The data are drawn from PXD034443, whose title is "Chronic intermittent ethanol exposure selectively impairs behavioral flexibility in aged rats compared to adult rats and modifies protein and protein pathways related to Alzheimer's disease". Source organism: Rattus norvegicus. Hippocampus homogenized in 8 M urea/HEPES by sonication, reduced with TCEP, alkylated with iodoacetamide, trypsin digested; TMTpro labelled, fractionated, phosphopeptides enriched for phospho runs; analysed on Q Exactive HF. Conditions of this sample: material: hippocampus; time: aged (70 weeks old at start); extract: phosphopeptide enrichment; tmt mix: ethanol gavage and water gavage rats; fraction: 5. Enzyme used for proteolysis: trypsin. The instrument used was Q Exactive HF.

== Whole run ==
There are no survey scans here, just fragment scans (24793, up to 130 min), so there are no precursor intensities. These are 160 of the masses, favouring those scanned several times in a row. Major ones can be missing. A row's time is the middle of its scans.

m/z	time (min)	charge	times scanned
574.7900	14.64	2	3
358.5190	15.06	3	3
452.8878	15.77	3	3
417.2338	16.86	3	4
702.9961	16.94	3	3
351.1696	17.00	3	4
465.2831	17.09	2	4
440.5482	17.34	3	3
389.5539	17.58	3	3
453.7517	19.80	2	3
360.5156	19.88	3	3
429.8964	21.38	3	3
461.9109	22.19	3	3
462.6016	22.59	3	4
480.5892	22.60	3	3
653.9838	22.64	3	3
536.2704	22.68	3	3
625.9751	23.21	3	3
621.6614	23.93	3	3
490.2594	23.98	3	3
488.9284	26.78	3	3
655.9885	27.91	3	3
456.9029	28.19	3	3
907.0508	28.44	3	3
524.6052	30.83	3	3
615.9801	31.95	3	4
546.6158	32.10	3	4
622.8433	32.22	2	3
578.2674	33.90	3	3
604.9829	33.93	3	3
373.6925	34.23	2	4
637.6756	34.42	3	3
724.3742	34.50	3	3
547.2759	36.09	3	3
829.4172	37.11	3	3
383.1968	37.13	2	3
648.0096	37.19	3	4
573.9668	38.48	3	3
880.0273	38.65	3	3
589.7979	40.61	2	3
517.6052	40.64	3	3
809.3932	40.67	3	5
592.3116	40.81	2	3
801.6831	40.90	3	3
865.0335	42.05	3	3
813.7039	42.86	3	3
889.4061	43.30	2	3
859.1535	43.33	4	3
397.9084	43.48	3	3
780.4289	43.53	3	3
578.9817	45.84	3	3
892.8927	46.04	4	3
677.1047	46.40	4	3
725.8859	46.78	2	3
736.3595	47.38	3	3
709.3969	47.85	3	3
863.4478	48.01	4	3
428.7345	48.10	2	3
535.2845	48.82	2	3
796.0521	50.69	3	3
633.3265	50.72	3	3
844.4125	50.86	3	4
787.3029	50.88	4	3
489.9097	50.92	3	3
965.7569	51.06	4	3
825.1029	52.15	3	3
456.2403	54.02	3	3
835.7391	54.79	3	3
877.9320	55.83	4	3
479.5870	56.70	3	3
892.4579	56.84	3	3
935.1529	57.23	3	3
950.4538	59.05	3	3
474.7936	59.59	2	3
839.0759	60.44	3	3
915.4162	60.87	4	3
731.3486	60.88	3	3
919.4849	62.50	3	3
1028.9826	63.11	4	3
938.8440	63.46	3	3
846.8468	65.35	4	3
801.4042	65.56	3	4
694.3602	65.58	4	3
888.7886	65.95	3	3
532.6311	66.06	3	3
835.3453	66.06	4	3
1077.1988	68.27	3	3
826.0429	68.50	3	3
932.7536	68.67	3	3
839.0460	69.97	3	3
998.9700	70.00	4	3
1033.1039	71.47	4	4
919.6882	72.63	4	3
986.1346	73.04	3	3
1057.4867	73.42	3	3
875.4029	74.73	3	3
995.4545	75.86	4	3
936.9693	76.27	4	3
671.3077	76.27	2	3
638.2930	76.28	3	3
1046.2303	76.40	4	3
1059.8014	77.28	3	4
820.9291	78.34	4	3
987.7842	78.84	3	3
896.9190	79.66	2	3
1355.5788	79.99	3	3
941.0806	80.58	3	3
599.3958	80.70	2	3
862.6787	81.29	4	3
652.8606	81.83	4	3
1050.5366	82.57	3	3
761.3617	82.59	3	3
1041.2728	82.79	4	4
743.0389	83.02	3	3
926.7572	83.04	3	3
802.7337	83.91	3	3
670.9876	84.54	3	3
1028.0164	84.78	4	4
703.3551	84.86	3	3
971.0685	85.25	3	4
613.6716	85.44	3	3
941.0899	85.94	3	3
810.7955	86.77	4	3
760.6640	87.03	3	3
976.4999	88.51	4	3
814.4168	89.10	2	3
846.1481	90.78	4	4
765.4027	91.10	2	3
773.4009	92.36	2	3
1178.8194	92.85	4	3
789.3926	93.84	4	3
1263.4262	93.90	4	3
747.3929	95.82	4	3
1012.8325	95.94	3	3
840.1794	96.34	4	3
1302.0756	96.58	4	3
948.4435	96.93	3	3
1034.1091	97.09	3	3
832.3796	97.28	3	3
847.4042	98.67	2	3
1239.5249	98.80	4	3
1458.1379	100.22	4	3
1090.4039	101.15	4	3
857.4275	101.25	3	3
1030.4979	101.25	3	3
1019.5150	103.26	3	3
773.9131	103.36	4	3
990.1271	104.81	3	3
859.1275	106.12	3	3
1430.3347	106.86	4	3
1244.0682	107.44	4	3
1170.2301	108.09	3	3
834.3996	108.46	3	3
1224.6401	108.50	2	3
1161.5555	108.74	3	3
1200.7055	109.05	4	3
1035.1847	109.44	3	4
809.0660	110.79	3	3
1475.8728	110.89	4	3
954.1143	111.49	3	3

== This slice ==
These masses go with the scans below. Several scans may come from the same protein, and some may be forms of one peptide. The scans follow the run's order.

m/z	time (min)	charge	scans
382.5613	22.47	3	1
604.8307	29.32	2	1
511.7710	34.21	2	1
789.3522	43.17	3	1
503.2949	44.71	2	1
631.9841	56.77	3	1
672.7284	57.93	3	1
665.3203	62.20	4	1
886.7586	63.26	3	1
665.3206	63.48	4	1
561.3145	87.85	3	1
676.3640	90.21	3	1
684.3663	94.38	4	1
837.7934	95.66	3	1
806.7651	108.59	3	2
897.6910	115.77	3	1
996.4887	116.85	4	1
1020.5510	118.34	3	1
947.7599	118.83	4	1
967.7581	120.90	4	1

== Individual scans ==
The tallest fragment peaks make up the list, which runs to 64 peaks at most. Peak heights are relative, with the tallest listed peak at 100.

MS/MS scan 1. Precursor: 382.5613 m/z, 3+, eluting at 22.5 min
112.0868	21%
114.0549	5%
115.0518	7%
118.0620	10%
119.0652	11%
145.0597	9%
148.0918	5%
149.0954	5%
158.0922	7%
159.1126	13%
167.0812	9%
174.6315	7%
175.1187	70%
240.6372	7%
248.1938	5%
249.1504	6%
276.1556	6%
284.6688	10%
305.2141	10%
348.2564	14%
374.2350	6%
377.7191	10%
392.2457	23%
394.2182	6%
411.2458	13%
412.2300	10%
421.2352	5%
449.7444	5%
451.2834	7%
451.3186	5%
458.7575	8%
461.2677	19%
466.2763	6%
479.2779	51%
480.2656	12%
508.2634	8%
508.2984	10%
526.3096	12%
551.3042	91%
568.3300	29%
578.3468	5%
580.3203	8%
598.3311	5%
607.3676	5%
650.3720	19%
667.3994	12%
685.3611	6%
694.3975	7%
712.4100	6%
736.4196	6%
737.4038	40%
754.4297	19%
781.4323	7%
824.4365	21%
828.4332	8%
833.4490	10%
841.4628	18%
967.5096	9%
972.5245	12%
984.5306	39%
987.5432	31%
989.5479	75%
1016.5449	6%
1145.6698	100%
Interpreted peaks:
175.1187 → y1
249.1504 → y4^2
568.3300 → y5
284.6688 → y5^2
667.3994 → y6
754.4297 → y7
377.7191 → y7^2
392.2457 → b1
479.2779 → b2
578.3468 → b3
158.0922 → y1-NH3
411.2458 → y3-NH3
480.2656 → y4-NH3
240.6372 → y4-NH3^2
551.3042 → y5-NH3
276.1556 → y5-NH3^2
650.3720 → y6-NH3
736.4196 → y7-H2O
737.4038 → y7-NH3
461.2677 → b2-H2O
451.2834 → a2
1145.6698 → prec
167.0812 → internal S[Dehydrated]P
394.2182 → internal AS[Dehydrated]PR
112.0868 → immonium R-NH3
305.2141 → cleaved tag
Proposed peptide: [TMTpro]-SSVAS[Dehydrated]PRR 90%

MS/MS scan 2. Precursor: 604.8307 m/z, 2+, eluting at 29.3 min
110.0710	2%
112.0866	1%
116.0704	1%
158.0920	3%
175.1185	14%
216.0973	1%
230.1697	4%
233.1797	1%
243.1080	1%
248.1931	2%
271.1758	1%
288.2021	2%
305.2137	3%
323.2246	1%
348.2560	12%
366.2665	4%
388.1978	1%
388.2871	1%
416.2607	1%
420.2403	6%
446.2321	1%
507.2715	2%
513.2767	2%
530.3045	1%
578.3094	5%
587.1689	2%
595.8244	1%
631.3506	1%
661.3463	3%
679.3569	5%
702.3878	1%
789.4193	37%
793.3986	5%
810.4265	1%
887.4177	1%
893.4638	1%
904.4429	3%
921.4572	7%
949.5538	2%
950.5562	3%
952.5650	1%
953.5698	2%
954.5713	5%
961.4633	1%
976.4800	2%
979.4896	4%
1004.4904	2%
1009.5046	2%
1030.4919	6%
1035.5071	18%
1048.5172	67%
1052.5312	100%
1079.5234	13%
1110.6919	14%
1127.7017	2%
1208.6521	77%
Interpreted peaks:
175.1185 → y1
288.2021 → y2
416.2607 → y3
530.3045 → y4
631.3506 → y5
702.3878 → y6
789.4193 → y7
420.2403 → b1
507.2715 → b2
578.3094 → b3
679.3569 → b4
793.3986 → b5
921.4572 → b6
158.0920 → y1-NH3
271.1758 → y2-NH3
513.2767 → y4-NH3
661.3463 → b4-H2O
893.4638 → a6
595.8244 → prec-H2O^2
1208.6521 → prec
112.0866 → immonium R-NH3
305.2137 → cleaved tag
Proposed peptide: [TMTpro]-DSATNQIR 99%

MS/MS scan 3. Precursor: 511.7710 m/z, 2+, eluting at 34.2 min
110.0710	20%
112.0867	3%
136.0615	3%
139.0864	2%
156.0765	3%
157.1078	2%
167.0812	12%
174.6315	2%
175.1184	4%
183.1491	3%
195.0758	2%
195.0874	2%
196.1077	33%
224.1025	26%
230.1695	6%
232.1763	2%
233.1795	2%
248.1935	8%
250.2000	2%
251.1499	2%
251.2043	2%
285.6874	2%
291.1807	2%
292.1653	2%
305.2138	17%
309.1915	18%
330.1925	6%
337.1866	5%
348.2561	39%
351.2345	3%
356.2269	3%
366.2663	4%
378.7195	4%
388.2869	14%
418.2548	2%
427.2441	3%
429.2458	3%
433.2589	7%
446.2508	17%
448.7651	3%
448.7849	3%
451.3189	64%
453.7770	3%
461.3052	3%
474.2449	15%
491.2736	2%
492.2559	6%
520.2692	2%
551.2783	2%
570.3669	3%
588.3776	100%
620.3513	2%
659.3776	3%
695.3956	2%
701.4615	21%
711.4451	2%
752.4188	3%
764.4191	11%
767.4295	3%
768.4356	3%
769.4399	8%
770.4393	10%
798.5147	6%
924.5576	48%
Interpreted peaks: no assignments
Proposed peptide: no peptide assigned

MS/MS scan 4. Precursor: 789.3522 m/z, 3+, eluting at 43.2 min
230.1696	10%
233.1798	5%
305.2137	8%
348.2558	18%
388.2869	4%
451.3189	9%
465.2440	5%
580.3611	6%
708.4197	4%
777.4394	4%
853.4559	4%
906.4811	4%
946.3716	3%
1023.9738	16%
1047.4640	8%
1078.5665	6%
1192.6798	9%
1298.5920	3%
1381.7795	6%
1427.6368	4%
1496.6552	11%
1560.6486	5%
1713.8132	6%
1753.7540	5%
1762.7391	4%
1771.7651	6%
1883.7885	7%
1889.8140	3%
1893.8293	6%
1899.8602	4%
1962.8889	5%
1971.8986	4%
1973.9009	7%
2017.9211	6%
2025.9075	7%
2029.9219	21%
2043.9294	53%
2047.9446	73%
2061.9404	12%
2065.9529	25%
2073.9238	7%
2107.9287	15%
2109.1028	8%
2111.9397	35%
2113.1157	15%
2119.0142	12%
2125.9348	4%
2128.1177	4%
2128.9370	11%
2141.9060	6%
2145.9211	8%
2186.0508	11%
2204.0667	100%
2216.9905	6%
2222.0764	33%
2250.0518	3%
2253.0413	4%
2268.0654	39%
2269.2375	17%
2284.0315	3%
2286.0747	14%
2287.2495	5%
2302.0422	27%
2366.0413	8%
Interpreted peaks:
451.3189 → y1
580.3611 → y2
708.4197 → y3
465.2440 → b1
946.3716 → b5
777.4394 → y4-H3PO4
906.4811 → y5-H3PO4
1883.7885 → y12-H2O
1298.5920 → b8-CH4SO
1427.6368 → b9-CH4SO
1560.6486 → b10-H3PO4
2366.0413 → prec
305.2137 → cleaved tag
Proposed peptide: [TMTpro]-C[Carbamidomethyl]M[Oxidation]SC[Carbamidomethyl]SPYRES[Phospho]QEK[TMTpro] 85%

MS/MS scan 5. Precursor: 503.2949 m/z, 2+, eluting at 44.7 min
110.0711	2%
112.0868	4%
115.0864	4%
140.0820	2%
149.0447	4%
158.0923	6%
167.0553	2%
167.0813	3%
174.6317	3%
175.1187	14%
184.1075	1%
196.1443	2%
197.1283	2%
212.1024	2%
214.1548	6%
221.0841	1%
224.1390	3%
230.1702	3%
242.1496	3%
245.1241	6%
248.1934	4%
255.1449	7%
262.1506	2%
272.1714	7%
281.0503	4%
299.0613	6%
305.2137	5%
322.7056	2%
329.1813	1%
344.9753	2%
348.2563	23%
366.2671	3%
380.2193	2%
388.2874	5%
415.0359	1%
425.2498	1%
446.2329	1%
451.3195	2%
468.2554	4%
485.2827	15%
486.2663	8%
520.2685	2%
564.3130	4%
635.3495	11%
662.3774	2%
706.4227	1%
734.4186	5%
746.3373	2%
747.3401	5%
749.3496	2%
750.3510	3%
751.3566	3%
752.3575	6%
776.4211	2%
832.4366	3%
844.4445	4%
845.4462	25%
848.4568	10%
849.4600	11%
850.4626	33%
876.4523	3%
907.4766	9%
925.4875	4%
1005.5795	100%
Interpreted peaks:
175.1187 → y1
272.1714 → y2
564.3130 → b3
635.3495 → b4
734.4186 → b5
158.0923 → y1-NH3
255.1449 → y2-NH3
425.2498 → y4-NH3
706.4227 → a5
1005.5795 → prec
112.0868 → immonium R-NH3
305.2137 → cleaved tag
Proposed peptide: [TMTpro]-GMAAVPR 90%

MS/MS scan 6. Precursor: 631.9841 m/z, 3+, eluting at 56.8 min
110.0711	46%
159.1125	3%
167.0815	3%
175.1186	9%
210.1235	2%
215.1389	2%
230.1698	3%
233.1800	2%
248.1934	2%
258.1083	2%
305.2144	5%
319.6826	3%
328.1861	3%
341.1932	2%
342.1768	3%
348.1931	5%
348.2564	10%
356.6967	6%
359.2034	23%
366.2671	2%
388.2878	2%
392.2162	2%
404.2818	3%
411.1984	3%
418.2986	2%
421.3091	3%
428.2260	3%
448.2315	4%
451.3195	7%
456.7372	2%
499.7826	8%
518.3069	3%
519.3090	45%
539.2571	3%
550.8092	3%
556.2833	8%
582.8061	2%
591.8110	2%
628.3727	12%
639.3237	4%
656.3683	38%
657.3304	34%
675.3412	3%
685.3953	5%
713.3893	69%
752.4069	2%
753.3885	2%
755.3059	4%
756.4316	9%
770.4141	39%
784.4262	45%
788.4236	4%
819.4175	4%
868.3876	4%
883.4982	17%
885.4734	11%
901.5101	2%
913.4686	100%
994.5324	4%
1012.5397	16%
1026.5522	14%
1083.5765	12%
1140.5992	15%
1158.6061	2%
Interpreted peaks:
175.1186 → y1
359.2034 → y3
755.3059 → y6
868.3876 → y7
404.2818 → b1
519.3090 → b2
656.3683 → b3
713.3893 → b4
784.4262 → b5
913.4686 → b6
1026.5522 → b7
341.1932 → y3-H2O
342.1768 → y3-NH3
428.2260 → y4-H3PO4
556.2833 → y5-H3PO4
657.3304 → y6-H3PO4
770.4141 → y7-H3PO4
883.4982 → y8-H3PO4
1012.5397 → y9-H3PO4
1083.5765 → y10-H3PO4
1140.5992 → y11-H3PO4
319.6826 → b3-H2O^2
348.1931 → b4-H2O^2
448.2315 → b6-H2O^2
628.3727 → a3
685.3953 → a4
756.4316 → a5
885.4734 → a6
215.1389 → internal IT
258.1083 → internal GAE
110.0711 → immonium H
305.2144 → cleaved tag
Proposed peptide: [TMTpro]-VDHGAEIITQS[Phospho]PSR 98%

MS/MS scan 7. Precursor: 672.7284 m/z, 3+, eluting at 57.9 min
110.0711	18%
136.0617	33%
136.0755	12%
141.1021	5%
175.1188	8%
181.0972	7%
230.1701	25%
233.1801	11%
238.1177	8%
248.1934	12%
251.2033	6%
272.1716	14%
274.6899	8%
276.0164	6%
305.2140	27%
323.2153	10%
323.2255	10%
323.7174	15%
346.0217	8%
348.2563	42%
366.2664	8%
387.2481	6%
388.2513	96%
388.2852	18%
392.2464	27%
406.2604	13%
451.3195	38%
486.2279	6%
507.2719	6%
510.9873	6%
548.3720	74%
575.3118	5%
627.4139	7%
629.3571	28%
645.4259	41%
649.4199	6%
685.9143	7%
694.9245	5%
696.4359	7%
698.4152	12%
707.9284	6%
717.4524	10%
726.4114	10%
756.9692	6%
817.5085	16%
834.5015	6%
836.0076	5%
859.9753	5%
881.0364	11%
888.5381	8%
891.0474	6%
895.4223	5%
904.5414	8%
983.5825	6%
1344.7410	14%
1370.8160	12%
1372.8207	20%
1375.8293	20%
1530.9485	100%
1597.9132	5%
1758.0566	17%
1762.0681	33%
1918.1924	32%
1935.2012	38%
Interpreted peaks:
451.3195 → y1
548.3720 → y2
274.6899 → y2^2
649.4199 → y3
817.5085 → y5
904.5414 → y6
717.4524 → y8^2
1530.9485 → y9
510.9873 → y9^3
486.2279 → b1
756.9692 → y9-H2O^2
1370.8160 → b8-H3PO4
685.9143 → b8-H3PO4^2
627.4139 → internal PPK[TMTpro]
305.2140 → cleaved tag
Proposed peptide: [TMTpro]-T[Phospho]PPK[TMTpro]SPATPK[TMTpro] 95%

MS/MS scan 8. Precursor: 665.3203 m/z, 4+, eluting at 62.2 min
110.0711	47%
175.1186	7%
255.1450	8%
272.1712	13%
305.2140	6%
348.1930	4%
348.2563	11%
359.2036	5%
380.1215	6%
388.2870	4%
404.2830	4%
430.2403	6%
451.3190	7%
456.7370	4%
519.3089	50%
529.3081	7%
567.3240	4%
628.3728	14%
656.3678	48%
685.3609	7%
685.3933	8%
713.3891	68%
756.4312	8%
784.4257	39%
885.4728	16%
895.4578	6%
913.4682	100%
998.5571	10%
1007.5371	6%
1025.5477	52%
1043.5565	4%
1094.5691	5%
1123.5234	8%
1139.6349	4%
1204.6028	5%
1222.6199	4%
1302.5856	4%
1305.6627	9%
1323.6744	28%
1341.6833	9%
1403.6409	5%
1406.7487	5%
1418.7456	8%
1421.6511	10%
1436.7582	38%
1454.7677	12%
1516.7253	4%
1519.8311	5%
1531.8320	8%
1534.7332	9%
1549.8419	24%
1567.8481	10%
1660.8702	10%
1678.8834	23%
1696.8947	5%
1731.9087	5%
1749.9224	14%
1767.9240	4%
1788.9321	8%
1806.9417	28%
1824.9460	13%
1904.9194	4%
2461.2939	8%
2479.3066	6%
Interpreted peaks:
175.1186 → y1
272.1712 → y2
359.2036 → y3
430.2403 → y4
529.3081 → y5
1123.5234 → y10
404.2830 → b1
519.3089 → b2
656.3678 → b3
713.3891 → b4
784.4257 → b5
913.4682 → b6
1139.6349 → b8
255.1450 → y2-NH3
685.3609 → y7-H3PO4
1025.5477 → y10-H3PO4
1421.6511 → y13-H3PO4
1534.7332 → y14-H3PO4
1904.9194 → y18-H3PO4
348.1930 → b4-H2O^2
895.4578 → b6-H2O
628.3728 → a3
685.3933 → a4
756.4312 → a5
885.4728 → a6
110.0711 → immonium H
305.2140 → cleaved tag
Proposed peptide: [TMTpro]-VDHGAEIITQS[Phospho]PSRSS[Phospho]VASPR 40%; [TMTpro]-VDHGAEIITQS[Phospho]PSRS[Phospho]SVASPR 35%; [TMTpro]-VDHGAEIITQS[Phospho]PS[Phospho]RSSVASPR 15%; [TMTpro]-VDHGAEIIT[Phospho]QSPSRSS[Phospho]VASPR 5%
Positional isomers that this scan does not fully resolve.

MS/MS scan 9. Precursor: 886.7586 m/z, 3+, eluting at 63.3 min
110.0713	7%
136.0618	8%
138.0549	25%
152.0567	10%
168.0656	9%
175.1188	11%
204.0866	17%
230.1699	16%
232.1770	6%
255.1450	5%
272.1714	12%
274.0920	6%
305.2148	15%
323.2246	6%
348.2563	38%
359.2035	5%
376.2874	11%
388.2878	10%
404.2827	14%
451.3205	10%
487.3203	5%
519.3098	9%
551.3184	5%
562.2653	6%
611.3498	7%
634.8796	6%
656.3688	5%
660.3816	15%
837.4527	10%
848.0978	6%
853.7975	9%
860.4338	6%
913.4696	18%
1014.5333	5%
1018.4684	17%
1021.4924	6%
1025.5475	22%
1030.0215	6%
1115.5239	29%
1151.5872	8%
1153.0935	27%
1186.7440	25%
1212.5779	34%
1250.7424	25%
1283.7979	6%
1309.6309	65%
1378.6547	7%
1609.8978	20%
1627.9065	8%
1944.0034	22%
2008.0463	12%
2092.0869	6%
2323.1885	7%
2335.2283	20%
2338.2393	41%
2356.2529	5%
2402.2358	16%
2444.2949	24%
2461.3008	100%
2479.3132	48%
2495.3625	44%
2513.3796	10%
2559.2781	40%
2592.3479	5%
Interpreted peaks:
175.1188 → y1
272.1714 → y2
359.2035 → y3
562.2653 → y10^2
404.2827 → b1
519.3098 → b2
656.3688 → b3
913.4696 → b6
255.1450 → y2-NH3
1025.5475 → y10-H3PO4
1021.4924 → y19-H3PO4^2
376.2874 → a1
110.0713 → immonium H
305.2148 → cleaved tag
Proposed peptide: [TMTpro]-VDHGAEIITQS[Phospho]PSRS[Phospho]SVASPR 30%; [TMTpro]-VDHGAEIITQS[Phospho]PS[Phospho]RSSVASPR 25%; [TMTpro]-VDHGAEIITQS[Phospho]PSRSS[Phospho]VASPR 25%
Positional isomers that this scan does not fully resolve.

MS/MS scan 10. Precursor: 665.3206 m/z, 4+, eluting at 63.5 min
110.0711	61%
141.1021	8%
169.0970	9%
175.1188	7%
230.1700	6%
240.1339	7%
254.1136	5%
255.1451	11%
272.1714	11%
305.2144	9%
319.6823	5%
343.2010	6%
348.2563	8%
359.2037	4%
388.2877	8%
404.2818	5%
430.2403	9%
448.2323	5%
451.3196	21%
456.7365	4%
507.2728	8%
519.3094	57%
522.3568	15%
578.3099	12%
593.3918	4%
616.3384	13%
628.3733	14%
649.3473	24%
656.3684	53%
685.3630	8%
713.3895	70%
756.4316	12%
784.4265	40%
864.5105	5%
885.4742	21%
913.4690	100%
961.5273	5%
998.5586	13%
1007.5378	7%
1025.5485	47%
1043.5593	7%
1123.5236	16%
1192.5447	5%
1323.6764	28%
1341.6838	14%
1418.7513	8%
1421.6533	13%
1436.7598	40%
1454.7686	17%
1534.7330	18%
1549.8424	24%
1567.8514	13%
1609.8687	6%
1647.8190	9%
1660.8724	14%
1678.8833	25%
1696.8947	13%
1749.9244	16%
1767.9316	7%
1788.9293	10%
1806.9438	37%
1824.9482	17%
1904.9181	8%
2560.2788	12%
Relative to scan 6, the neutral mass is about 764.32 Da heavier. The peaks in common include that scan's b1, b2, b3, b4, b5, b6 and y1. Shifted by that mass: scan 6's y3 to 1123.5236 (y10 here).
Interpreted peaks:
175.1188 → y1
272.1714 → y2
359.2037 → y3
430.2403 → y4
616.3384 → y6
1123.5236 → y10
404.2818 → b1
519.3094 → b2
656.3684 → b3
713.3895 → b4
784.4265 → b5
913.4690 → b6
255.1451 → y2-NH3
685.3630 → y7-H3PO4
1025.5485 → y10-H3PO4
1192.5447 → y11-H3PO4
1421.6533 → y13-H3PO4
1534.7330 → y14-H3PO4
1647.8190 → y15-H3PO4
1904.9181 → y18-H3PO4
319.6823 → b3-H2O^2
448.2323 → b6-H2O^2
628.3733 → a3
756.4316 → a5
885.4742 → a6
110.0711 → immonium H
305.2144 → cleaved tag
Proposed peptide: [TMTpro]-VDHGAEIITQS[Phospho]PSRS[Phospho]SVASPR 75%; [TMTpro]-VDHGAEIITQS[Phospho]PS[Phospho]RSSVASPR 20%
Positional isomers that this scan does not fully resolve.

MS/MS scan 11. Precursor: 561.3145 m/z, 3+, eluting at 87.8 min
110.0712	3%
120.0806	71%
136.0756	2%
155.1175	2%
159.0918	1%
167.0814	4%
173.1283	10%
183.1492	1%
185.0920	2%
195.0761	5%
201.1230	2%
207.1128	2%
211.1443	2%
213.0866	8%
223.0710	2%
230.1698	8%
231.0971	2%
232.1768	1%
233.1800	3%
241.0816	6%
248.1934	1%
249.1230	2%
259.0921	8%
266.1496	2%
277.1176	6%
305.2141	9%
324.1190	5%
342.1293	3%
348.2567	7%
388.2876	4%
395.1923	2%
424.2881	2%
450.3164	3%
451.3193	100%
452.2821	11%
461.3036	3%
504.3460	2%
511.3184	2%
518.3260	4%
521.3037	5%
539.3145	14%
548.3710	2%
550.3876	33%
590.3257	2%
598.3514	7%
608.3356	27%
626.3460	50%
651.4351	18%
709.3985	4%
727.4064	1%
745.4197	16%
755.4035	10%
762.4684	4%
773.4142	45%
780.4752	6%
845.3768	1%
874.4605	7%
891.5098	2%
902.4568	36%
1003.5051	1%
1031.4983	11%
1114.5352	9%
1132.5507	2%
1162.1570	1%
Interpreted peaks:
451.3193 → y1
550.3876 → y2
651.4351 → y3
780.4752 → y4
452.2821 → b1
539.3145 → b2
626.3460 → b3
773.4142 → b4
902.4568 → b5
1031.4983 → b6
1132.5507 → b7
762.4684 → y4-H2O
891.5098 → y5-H2O
521.3037 → b2-H2O
608.3356 → b3-H2O
755.4035 → b4-H2O
1114.5352 → b7-H2O
424.2881 → a1
511.3184 → a2
598.3514 → a3
745.4197 → a4
874.4605 → a5
1003.5051 → a6
173.1283 → internal TV-CO
201.1230 → internal TV
213.0866 → internal ET-H2O
231.0971 → internal ET
241.0816 → internal EE-H2O
249.1230 → internal FE-CO
259.0921 → internal EE
277.1176 → internal FE
120.0806 → immonium F
305.2141 → cleaved tag
Proposed peptide: [TMTpro]-FSSFEETVK[TMTpro] 99%

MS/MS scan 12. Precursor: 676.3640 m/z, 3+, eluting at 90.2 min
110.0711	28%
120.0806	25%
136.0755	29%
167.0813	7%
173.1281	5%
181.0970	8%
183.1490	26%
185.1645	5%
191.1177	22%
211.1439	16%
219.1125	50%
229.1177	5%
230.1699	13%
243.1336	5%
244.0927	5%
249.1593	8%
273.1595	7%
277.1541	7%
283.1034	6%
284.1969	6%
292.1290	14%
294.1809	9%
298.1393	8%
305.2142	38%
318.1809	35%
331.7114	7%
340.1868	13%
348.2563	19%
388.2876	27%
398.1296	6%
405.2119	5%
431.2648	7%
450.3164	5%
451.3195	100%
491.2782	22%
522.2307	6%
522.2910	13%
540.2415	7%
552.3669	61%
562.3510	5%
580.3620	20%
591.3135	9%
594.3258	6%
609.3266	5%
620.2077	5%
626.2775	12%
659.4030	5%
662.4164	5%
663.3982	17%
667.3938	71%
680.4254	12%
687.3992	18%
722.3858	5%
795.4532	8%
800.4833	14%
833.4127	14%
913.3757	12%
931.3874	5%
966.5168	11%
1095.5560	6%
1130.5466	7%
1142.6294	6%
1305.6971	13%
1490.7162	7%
Interpreted peaks:
451.3195 → y1
552.3669 → y2
680.4254 → y3
795.4532 → y4
966.5168 → y6
1095.5560 → y7
1305.6971 → y9
219.1125 → b2
318.1809 → b3
431.2648 → b4
594.3258 → b5
722.3858 → b6
662.4164 → y3-H2O
663.3982 → y3-NH3
331.7114 → y3-H2O^2
191.1177 → a2
183.1490 → internal PL-CO
211.1439 → internal PL
243.1336 → internal LE
244.0927 → internal DQ
249.1593 → internal LY-CO
277.1541 → internal LY
284.1969 → internal AVL
292.1290 → internal YQ
340.1868 → internal PLE
405.2119 → internal LYQ
626.2775 → internal PLEGND
120.0806 → immonium F
136.0755 → immonium Y
305.2142 → cleaved tag
Proposed peptide: FAVLYQPLEGNDQTK[TMTpro] 99%

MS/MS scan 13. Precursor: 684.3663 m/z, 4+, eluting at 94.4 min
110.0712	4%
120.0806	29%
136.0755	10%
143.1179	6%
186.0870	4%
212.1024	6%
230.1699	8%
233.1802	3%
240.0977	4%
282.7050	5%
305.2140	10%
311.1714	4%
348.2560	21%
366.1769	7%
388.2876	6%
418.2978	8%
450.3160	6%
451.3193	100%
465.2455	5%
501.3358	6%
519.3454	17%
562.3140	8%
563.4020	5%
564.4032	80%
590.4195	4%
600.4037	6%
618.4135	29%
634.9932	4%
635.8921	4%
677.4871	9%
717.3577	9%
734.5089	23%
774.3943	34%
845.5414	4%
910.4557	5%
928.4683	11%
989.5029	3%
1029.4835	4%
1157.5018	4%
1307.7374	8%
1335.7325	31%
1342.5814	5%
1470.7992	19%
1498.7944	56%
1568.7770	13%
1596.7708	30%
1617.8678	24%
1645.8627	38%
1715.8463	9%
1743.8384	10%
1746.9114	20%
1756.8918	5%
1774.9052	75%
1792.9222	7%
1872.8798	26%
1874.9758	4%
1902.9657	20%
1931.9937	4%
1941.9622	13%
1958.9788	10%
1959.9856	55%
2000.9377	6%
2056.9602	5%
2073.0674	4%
Interpreted peaks:
451.3193 → y1
564.4032 → y2
282.7050 → y2^2
677.4871 → y3
734.5089 → y4
418.2978 → b1
519.3454 → b2
618.4135 → b3
717.3577 → b9^2
1596.7708 → b10
1743.8384 → b11
1872.8798 → b12
2000.9377 → b13
1029.4835 → b14^2
845.5414 → y5-NH3
501.3358 → b2-H2O
600.4037 → b3-H2O
1335.7325 → b9-H3PO4
1498.7944 → b10-H3PO4
1645.8627 → b11-H3PO4
1774.9052 → b12-H3PO4
1902.9657 → b13-H3PO4
1959.9856 → b14-H3PO4
2073.0674 → b15-H3PO4
590.4195 → a3
1568.7770 → a10
1715.8463 → a11
186.0870 → internal QG
110.0712 → immonium H
120.0806 → immonium F
136.0755 → immonium Y
305.2140 → cleaved tag
Proposed peptide: [TMTpro]-LTVPHS[Phospho]REEYFEQGLLK[TMTpro] 99%

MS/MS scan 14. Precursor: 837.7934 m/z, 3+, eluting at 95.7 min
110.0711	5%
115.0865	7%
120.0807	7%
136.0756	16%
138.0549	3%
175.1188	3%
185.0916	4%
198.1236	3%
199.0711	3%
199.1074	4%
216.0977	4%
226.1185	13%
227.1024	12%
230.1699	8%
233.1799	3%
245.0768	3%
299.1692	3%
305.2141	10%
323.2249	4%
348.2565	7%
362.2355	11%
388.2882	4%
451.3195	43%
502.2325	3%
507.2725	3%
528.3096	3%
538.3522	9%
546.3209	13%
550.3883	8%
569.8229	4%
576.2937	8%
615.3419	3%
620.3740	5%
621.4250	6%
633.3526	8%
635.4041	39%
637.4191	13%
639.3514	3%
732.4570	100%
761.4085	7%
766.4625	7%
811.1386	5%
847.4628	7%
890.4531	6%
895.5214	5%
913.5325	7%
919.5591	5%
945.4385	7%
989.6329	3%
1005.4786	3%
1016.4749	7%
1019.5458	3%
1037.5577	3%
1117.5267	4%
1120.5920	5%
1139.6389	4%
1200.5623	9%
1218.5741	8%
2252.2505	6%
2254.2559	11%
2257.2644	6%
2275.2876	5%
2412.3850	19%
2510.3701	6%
Interpreted peaks:
451.3195 → y1
621.4250 → y3
989.6329 → y7
919.5591 → y12^2
507.2725 → b2
576.2937 → b3-H3PO4
639.3514 → b7-H3PO4^2
120.0807 → immonium F
305.2141 → cleaved tag
Proposed peptide: [TMTpro]-SDS[Phospho]PGK[TMTpro]DFGPTLGLK[TMTpro] 90%

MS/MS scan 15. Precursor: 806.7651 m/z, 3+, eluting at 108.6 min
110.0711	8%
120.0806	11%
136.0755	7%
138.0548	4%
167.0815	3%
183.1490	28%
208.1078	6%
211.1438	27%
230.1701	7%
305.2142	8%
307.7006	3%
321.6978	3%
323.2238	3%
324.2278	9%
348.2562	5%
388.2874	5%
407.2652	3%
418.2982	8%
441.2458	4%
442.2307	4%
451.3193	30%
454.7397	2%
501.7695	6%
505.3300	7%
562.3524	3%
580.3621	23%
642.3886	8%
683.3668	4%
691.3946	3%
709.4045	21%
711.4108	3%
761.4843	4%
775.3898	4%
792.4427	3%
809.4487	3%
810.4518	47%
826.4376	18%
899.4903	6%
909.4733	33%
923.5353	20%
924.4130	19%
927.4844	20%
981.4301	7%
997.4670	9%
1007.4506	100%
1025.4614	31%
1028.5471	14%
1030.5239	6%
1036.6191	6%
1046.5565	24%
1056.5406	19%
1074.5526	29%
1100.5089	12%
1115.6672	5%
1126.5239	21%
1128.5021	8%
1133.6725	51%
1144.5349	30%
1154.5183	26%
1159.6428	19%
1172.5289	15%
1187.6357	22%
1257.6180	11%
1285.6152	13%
Interpreted peaks:
451.3193 → y1
580.3621 → y2
709.4045 → y3
810.4518 → y4
923.5353 → y5
1036.6191 → y6
1133.6725 → y7
418.2982 → b1
505.3300 → b2
642.3886 → b3
321.6978 → b3^2
924.4130 → b5
1025.4614 → b6
1172.5289 → b7
1285.6152 → b8
562.3524 → y2-H2O
691.3946 → y3-H2O
792.4427 → y4-H2O
1115.6672 → y7-H2O
711.4108 → b4-H3PO4
826.4376 → b5-H3PO4
927.4844 → b6-H3PO4
1007.4506 → b6-H2O
1074.5526 → b7-H3PO4
1154.5183 → b7-H2O
1187.6357 → b8-H3PO4
997.4670 → a6
1144.5349 → a7
1257.6180 → a8
183.1490 → internal IP-CO
211.1438 → internal IP
324.2278 → internal IPL
110.0711 → immonium H
120.0806 → immonium F
305.2142 → cleaved tag
Proposed peptide: [TMTpro]-LSHS[Phospho]DTFIPLLTEEK[TMTpro] 99%

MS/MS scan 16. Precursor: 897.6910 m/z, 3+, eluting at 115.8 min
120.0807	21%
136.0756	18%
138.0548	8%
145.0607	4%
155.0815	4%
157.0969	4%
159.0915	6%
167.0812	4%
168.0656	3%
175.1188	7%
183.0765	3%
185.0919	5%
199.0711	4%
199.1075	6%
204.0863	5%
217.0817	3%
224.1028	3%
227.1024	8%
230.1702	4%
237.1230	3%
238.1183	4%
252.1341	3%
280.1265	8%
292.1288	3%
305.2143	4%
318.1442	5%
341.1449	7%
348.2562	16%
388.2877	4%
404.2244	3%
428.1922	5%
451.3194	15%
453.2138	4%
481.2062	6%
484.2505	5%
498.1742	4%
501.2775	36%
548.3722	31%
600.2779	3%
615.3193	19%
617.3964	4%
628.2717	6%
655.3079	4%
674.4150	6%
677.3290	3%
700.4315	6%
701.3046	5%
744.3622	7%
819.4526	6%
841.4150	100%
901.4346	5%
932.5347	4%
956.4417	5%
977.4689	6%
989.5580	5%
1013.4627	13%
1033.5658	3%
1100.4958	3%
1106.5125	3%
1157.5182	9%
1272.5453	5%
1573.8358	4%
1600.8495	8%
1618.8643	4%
Interpreted peaks:
175.1188 → y1
404.2244 → y4
501.2775 → y5
615.3193 → y6
744.3622 → y7
841.4150 → y8
956.4417 → y9
1013.4627 → y10
1100.4958 → y11
1157.5182 → y12
1272.5453 → y13
484.2505 → y5-NH3
183.0765 → b2-H3PO4
280.1265 → b3-H3PO4
481.2062 → b6-H3PO4
628.2717 → b7-H3PO4
145.0607 → internal GS
155.0815 → internal PG
199.0711 → internal SE-H2O
199.1075 → internal PE-CO
217.0817 → internal SE
227.1024 → internal PE
292.1288 → internal SGF
341.1449 → internal PEN
120.0807 → immonium F
159.0915 → immonium W
Proposed peptide: [Acetyl]-AS[Phospho]PGSGFWSFGSEDGSGDPENPGTAR 70%; [Acetyl]-ASPGS[Phospho]GFWSFGSEDGSGDPENPGTAR 15%; [Acetyl]-ASPGSGFWS[Phospho]FGSEDGSGDPENPGTAR 5%; [Acetyl]-ASPGSGFWSFGS[Phospho]EDGSGDPENPGTAR 5%
Positional isomers that this scan does not fully resolve.

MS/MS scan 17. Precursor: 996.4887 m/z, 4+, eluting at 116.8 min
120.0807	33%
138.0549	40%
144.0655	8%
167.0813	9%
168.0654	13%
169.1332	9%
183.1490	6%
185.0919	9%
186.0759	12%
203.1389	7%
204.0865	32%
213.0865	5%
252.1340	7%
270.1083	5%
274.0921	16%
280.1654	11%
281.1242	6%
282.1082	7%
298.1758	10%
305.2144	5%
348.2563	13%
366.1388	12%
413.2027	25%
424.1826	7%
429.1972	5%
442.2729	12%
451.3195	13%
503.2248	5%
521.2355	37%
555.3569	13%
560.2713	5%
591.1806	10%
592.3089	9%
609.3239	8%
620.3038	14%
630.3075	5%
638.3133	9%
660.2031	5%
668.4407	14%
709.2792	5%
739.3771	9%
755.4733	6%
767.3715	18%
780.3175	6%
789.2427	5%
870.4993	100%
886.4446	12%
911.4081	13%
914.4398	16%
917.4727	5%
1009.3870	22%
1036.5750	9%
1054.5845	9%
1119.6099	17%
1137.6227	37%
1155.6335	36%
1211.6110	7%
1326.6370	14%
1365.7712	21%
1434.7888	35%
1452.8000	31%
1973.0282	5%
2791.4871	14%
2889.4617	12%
Interpreted peaks:
203.1389 → y2
630.3075 → y6
1009.3870 → y9
442.2729 → b1
555.3569 → b2
668.4407 → b3
755.4733 → b4
870.4993 → b5
1054.5845 → b7
1155.6335 → b8
1365.7712 → b10
1452.8000 → b11
1973.0282 → b17
911.4081 → y9-H3PO4
1036.5750 → b7-H2O
1137.6227 → b8-H2O
1434.7888 → b11-H2O
167.0813 → internal PS-H2O
185.0919 → internal PS
213.0865 → internal DP
252.1340 → internal PPG
270.1083 → internal PGD
280.1654 → internal PLS-H2O
298.1758 → internal PLS
413.2027 → internal LSDP
424.1826 → internal PGPGD
521.2355 → internal PPGPGD
591.1806 → internal PDS[Phospho]PN
609.3239 → internal PSLDPV
120.0807 → immonium F
305.2144 → cleaved tag
Proposed peptide: [TMTpro]-HLLSDPSTPLSPPGPGDVFFPSLDPVPDS[Phospho]PNSEAI 85%

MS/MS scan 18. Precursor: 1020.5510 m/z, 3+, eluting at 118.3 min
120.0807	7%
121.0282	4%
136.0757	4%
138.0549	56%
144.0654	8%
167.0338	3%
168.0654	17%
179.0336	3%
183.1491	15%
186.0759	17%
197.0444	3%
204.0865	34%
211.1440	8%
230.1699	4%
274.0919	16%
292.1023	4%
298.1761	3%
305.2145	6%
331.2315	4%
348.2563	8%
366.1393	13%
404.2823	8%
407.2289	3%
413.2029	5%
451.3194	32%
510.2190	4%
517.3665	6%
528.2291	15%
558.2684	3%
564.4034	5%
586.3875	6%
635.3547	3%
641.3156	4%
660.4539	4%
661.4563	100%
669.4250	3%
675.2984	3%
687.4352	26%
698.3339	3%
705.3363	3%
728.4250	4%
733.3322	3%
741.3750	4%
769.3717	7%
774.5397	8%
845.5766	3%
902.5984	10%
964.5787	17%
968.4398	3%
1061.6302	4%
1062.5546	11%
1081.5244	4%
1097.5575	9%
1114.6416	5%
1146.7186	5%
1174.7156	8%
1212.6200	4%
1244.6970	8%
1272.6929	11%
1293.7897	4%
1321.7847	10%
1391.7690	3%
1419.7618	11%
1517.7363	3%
Interpreted peaks:
451.3194 → y1
564.4034 → y2
661.4563 → y3
331.2315 → y3^2
774.5397 → y4
845.5766 → y5
902.5984 → y6
404.2823 → b1
517.3665 → b2
1517.7363 → b10
586.3875 → b3-H2O
687.4352 → b4-H3PO4
1062.5546 → b7-H3PO4
1272.6929 → b9-H3PO4
1419.7618 → b10-H3PO4
298.1761 → internal PIS
413.2029 → internal PISD
528.2291 → internal PISDD
641.3156 → internal PISDDI
733.3322 → internal PPT[Phospho]PIF
120.0807 → immonium F
305.2145 → cleaved tag
Proposed peptide: [TMTpro]-VIST[Phospho]PPT[Phospho]PIFPISDDIGAIPIK[TMTpro] 50%; [TMTpro]-VIS[Phospho]TPPT[Phospho]PIFPISDDIGAIPIK[TMTpro] 50%
Positional isomers that this scan does not fully resolve.

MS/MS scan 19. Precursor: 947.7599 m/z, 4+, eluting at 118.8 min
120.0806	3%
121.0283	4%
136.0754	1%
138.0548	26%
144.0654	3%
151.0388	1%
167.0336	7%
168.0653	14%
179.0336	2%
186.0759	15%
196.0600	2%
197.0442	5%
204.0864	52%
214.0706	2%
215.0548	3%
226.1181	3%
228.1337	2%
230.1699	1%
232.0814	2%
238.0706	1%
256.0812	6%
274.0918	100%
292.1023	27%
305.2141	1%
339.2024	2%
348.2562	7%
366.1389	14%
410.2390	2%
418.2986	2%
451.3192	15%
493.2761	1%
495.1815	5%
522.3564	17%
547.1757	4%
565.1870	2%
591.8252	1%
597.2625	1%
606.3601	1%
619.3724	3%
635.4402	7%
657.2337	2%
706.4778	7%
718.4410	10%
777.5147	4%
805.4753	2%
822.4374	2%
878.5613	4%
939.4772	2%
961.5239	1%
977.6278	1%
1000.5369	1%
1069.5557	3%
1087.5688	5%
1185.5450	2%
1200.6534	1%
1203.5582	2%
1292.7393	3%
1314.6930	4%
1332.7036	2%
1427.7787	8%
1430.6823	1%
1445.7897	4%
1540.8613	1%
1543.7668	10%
Interpreted peaks:
451.3192 → y1
522.3564 → y2
635.4402 → y3
706.4778 → y4
777.5147 → y5
878.5613 → y6
977.6278 → y7
1292.7393 → y10
418.2986 → b1
619.3724 → b3
718.4410 → b4
805.4753 → b5
1203.5582 → b9
1430.6823 → b11
1543.7668 → b12
961.5239 → b7-H3PO4
1185.5450 → b9-H2O
1332.7036 → b11-H3PO4
1445.7897 → b12-H3PO4
339.2024 → internal PQL
410.2390 → internal PQLA
305.2141 → cleaved tag
Proposed peptide: [TMTpro]-LSNVSS[Phospho]SGSINLLESPQLATLAEDVTAALAK[TMTpro] 55%; [TMTpro]-LSNVSSS[Phospho]GSINLLESPQLATLAEDVTAALAK[TMTpro] 35%; [TMTpro]-LSNVSSSGS[Phospho]INLLESPQLATLAEDVTAALAK[TMTpro] 5%
Positional isomers that this scan does not fully resolve.

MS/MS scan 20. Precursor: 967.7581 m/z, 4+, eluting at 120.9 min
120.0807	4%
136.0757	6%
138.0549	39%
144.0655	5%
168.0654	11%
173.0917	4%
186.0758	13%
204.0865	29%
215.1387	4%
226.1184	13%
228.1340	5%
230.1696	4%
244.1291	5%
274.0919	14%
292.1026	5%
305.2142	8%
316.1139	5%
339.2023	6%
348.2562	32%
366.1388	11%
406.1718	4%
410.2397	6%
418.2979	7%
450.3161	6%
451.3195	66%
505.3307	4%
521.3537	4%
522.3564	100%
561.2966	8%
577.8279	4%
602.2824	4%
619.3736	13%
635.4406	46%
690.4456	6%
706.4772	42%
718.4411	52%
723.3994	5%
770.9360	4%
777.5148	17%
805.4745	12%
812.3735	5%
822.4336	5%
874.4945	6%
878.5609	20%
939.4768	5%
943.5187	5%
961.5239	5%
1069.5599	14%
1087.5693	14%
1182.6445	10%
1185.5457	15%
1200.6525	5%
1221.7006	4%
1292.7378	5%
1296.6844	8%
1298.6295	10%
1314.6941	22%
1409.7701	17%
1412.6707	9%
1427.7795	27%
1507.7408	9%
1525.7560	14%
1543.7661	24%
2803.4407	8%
Interpreted peaks:
451.3195 → y1
522.3564 → y2
635.4406 → y3
706.4772 → y4
777.5148 → y5
878.5609 → y6
1221.7006 → y9
1292.7378 → y10
418.2979 → b1
505.3307 → b2
619.3736 → b3
718.4411 → b4
805.4745 → b5
874.4945 → b6-H3PO4
961.5239 → b7-H3PO4
1185.5457 → b9-H3PO4
1298.6295 → b10-H3PO4
1412.6707 → b11-H3PO4
1525.7560 → b12-H3PO4
690.4456 → a4
173.0917 → internal AT
215.1387 → internal TL
226.1184 → internal PQ
228.1340 → internal IN
244.1291 → internal TAA
316.1139 → internal AED
339.2023 → internal PQL
410.2397 → internal PQLA
305.2142 → cleaved tag
Proposed peptide: [TMTpro]-LSNVSS[Phospho]SGS[Phospho]INLLESPQLATLAEDVTAALAK[TMTpro] 30%; [TMTpro]-LSNVSSS[Phospho]GS[Phospho]INLLESPQLATLAEDVTAALAK[TMTpro] 20%; [TMTpro]-LSNVSS[Phospho]SGSINLLES[Phospho]PQLATLAEDVTAALAK[TMTpro] 20%; [TMTpro]-LSNVSSS[Phospho]GSINLLES[Phospho]PQLATLAEDVTAALAK[TMTpro] 15%
Positional isomers that this scan does not fully resolve.

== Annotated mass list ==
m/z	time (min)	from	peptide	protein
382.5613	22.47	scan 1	[TMTpro]-SSVAS[Dehydrated]PRR	Map2
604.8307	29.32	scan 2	[TMTpro]-DSATNQIR	Ptprz1
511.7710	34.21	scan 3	unassigned	-
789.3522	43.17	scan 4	[TMTpro]-C[Carbamidomethyl]M[Oxidation]SC[Carbamidomethyl]SPYRES[Phospho]QEK[TMTpro]	Ptprz1
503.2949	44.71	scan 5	[TMTpro]-GMAAVPR	Gad2
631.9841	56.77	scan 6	[TMTpro]-VDHGAEIITQS[Phospho]PSR	Map2
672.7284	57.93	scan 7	[TMTpro]-T[Phospho]PPK[TMTpro]SPATPK[TMTpro]	Map2
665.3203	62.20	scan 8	[TMTpro]-VDHGAEIITQS[Phospho]PSRSS[Phospho]VASPR (site uncertain)	Map2
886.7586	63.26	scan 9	[TMTpro]-VDHGAEIITQS[Phospho]PSRS[Phospho]SVASPR (only a guess)	Map2, if the peptide is right
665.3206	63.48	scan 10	[TMTpro]-VDHGAEIITQS[Phospho]PSRS[Phospho]SVASPR (site uncertain)	Map2
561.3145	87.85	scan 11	[TMTpro]-FSSFEETVK[TMTpro]	Ptprz1
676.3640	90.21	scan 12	FAVLYQPLEGNDQTK[TMTpro]	Ptprz1
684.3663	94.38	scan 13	[TMTpro]-LTVPHS[Phospho]REEYFEQGLLK[TMTpro]	Ptprz1
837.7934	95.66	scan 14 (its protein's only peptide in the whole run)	[TMTpro]-SDS[Phospho]PGK[TMTpro]DFGPTLGLK[TMTpro]	Pard3b (rests on one peptide)
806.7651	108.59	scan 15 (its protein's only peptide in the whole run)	[TMTpro]-LSHS[Phospho]DTFIPLLTEEK[TMTpro]	Kcnf1 (rests on one peptide)
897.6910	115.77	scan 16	[Acetyl]-AS[Phospho]PGSGFWSFGSEDGSGDPENPGTAR (site uncertain)	Gad2
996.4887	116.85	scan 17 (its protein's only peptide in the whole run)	[TMTpro]-HLLSDPSTPLSPPGPGDVFFPSLDPVPDS[Phospho]PNSEAI	Vsir (rests on one peptide)
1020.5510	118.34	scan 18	[TMTpro]-VIST[Phospho]PPT[Phospho]PIFPISDDIGAIPIK[TMTpro] (site uncertain)	Ptprz1
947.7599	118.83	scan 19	[TMTpro]-LSNVSS[Phospho]SGSINLLESPQLATLAEDVTAALAK[TMTpro] (site uncertain)	Map2
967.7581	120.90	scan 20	[TMTpro]-LSNVSS[Phospho]SGS[Phospho]INLLESPQLATLAEDVTAALAK[TMTpro] (site uncertain)	Map2

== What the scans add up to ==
- Scans 1, 6, 7, 8, 10, 19 and 20: 5 peptides of Microtubule-associated protein 2 (Map2, P15146). These scans cover residues 1652-1661 and 1806-1858 of its 1861 residues. Scan 9 may belong here too.
- Scans 2, 4, 11, 12, 13 and 18: 6 peptides of Receptor-type tyrosine-protein phosphatase zeta (Ptprz1, Q62656). These scans cover residues 163-171, 346-360, 448-455, 1267-1283, 1448-1460 and 1682-1703 of its 2316 residues.
- Scans 5 and 16: 2 peptides of Glutamate decarboxylase 2 (Gad2, Q05683). These scans cover residues 2-27 and 266-272 of its 585 residues.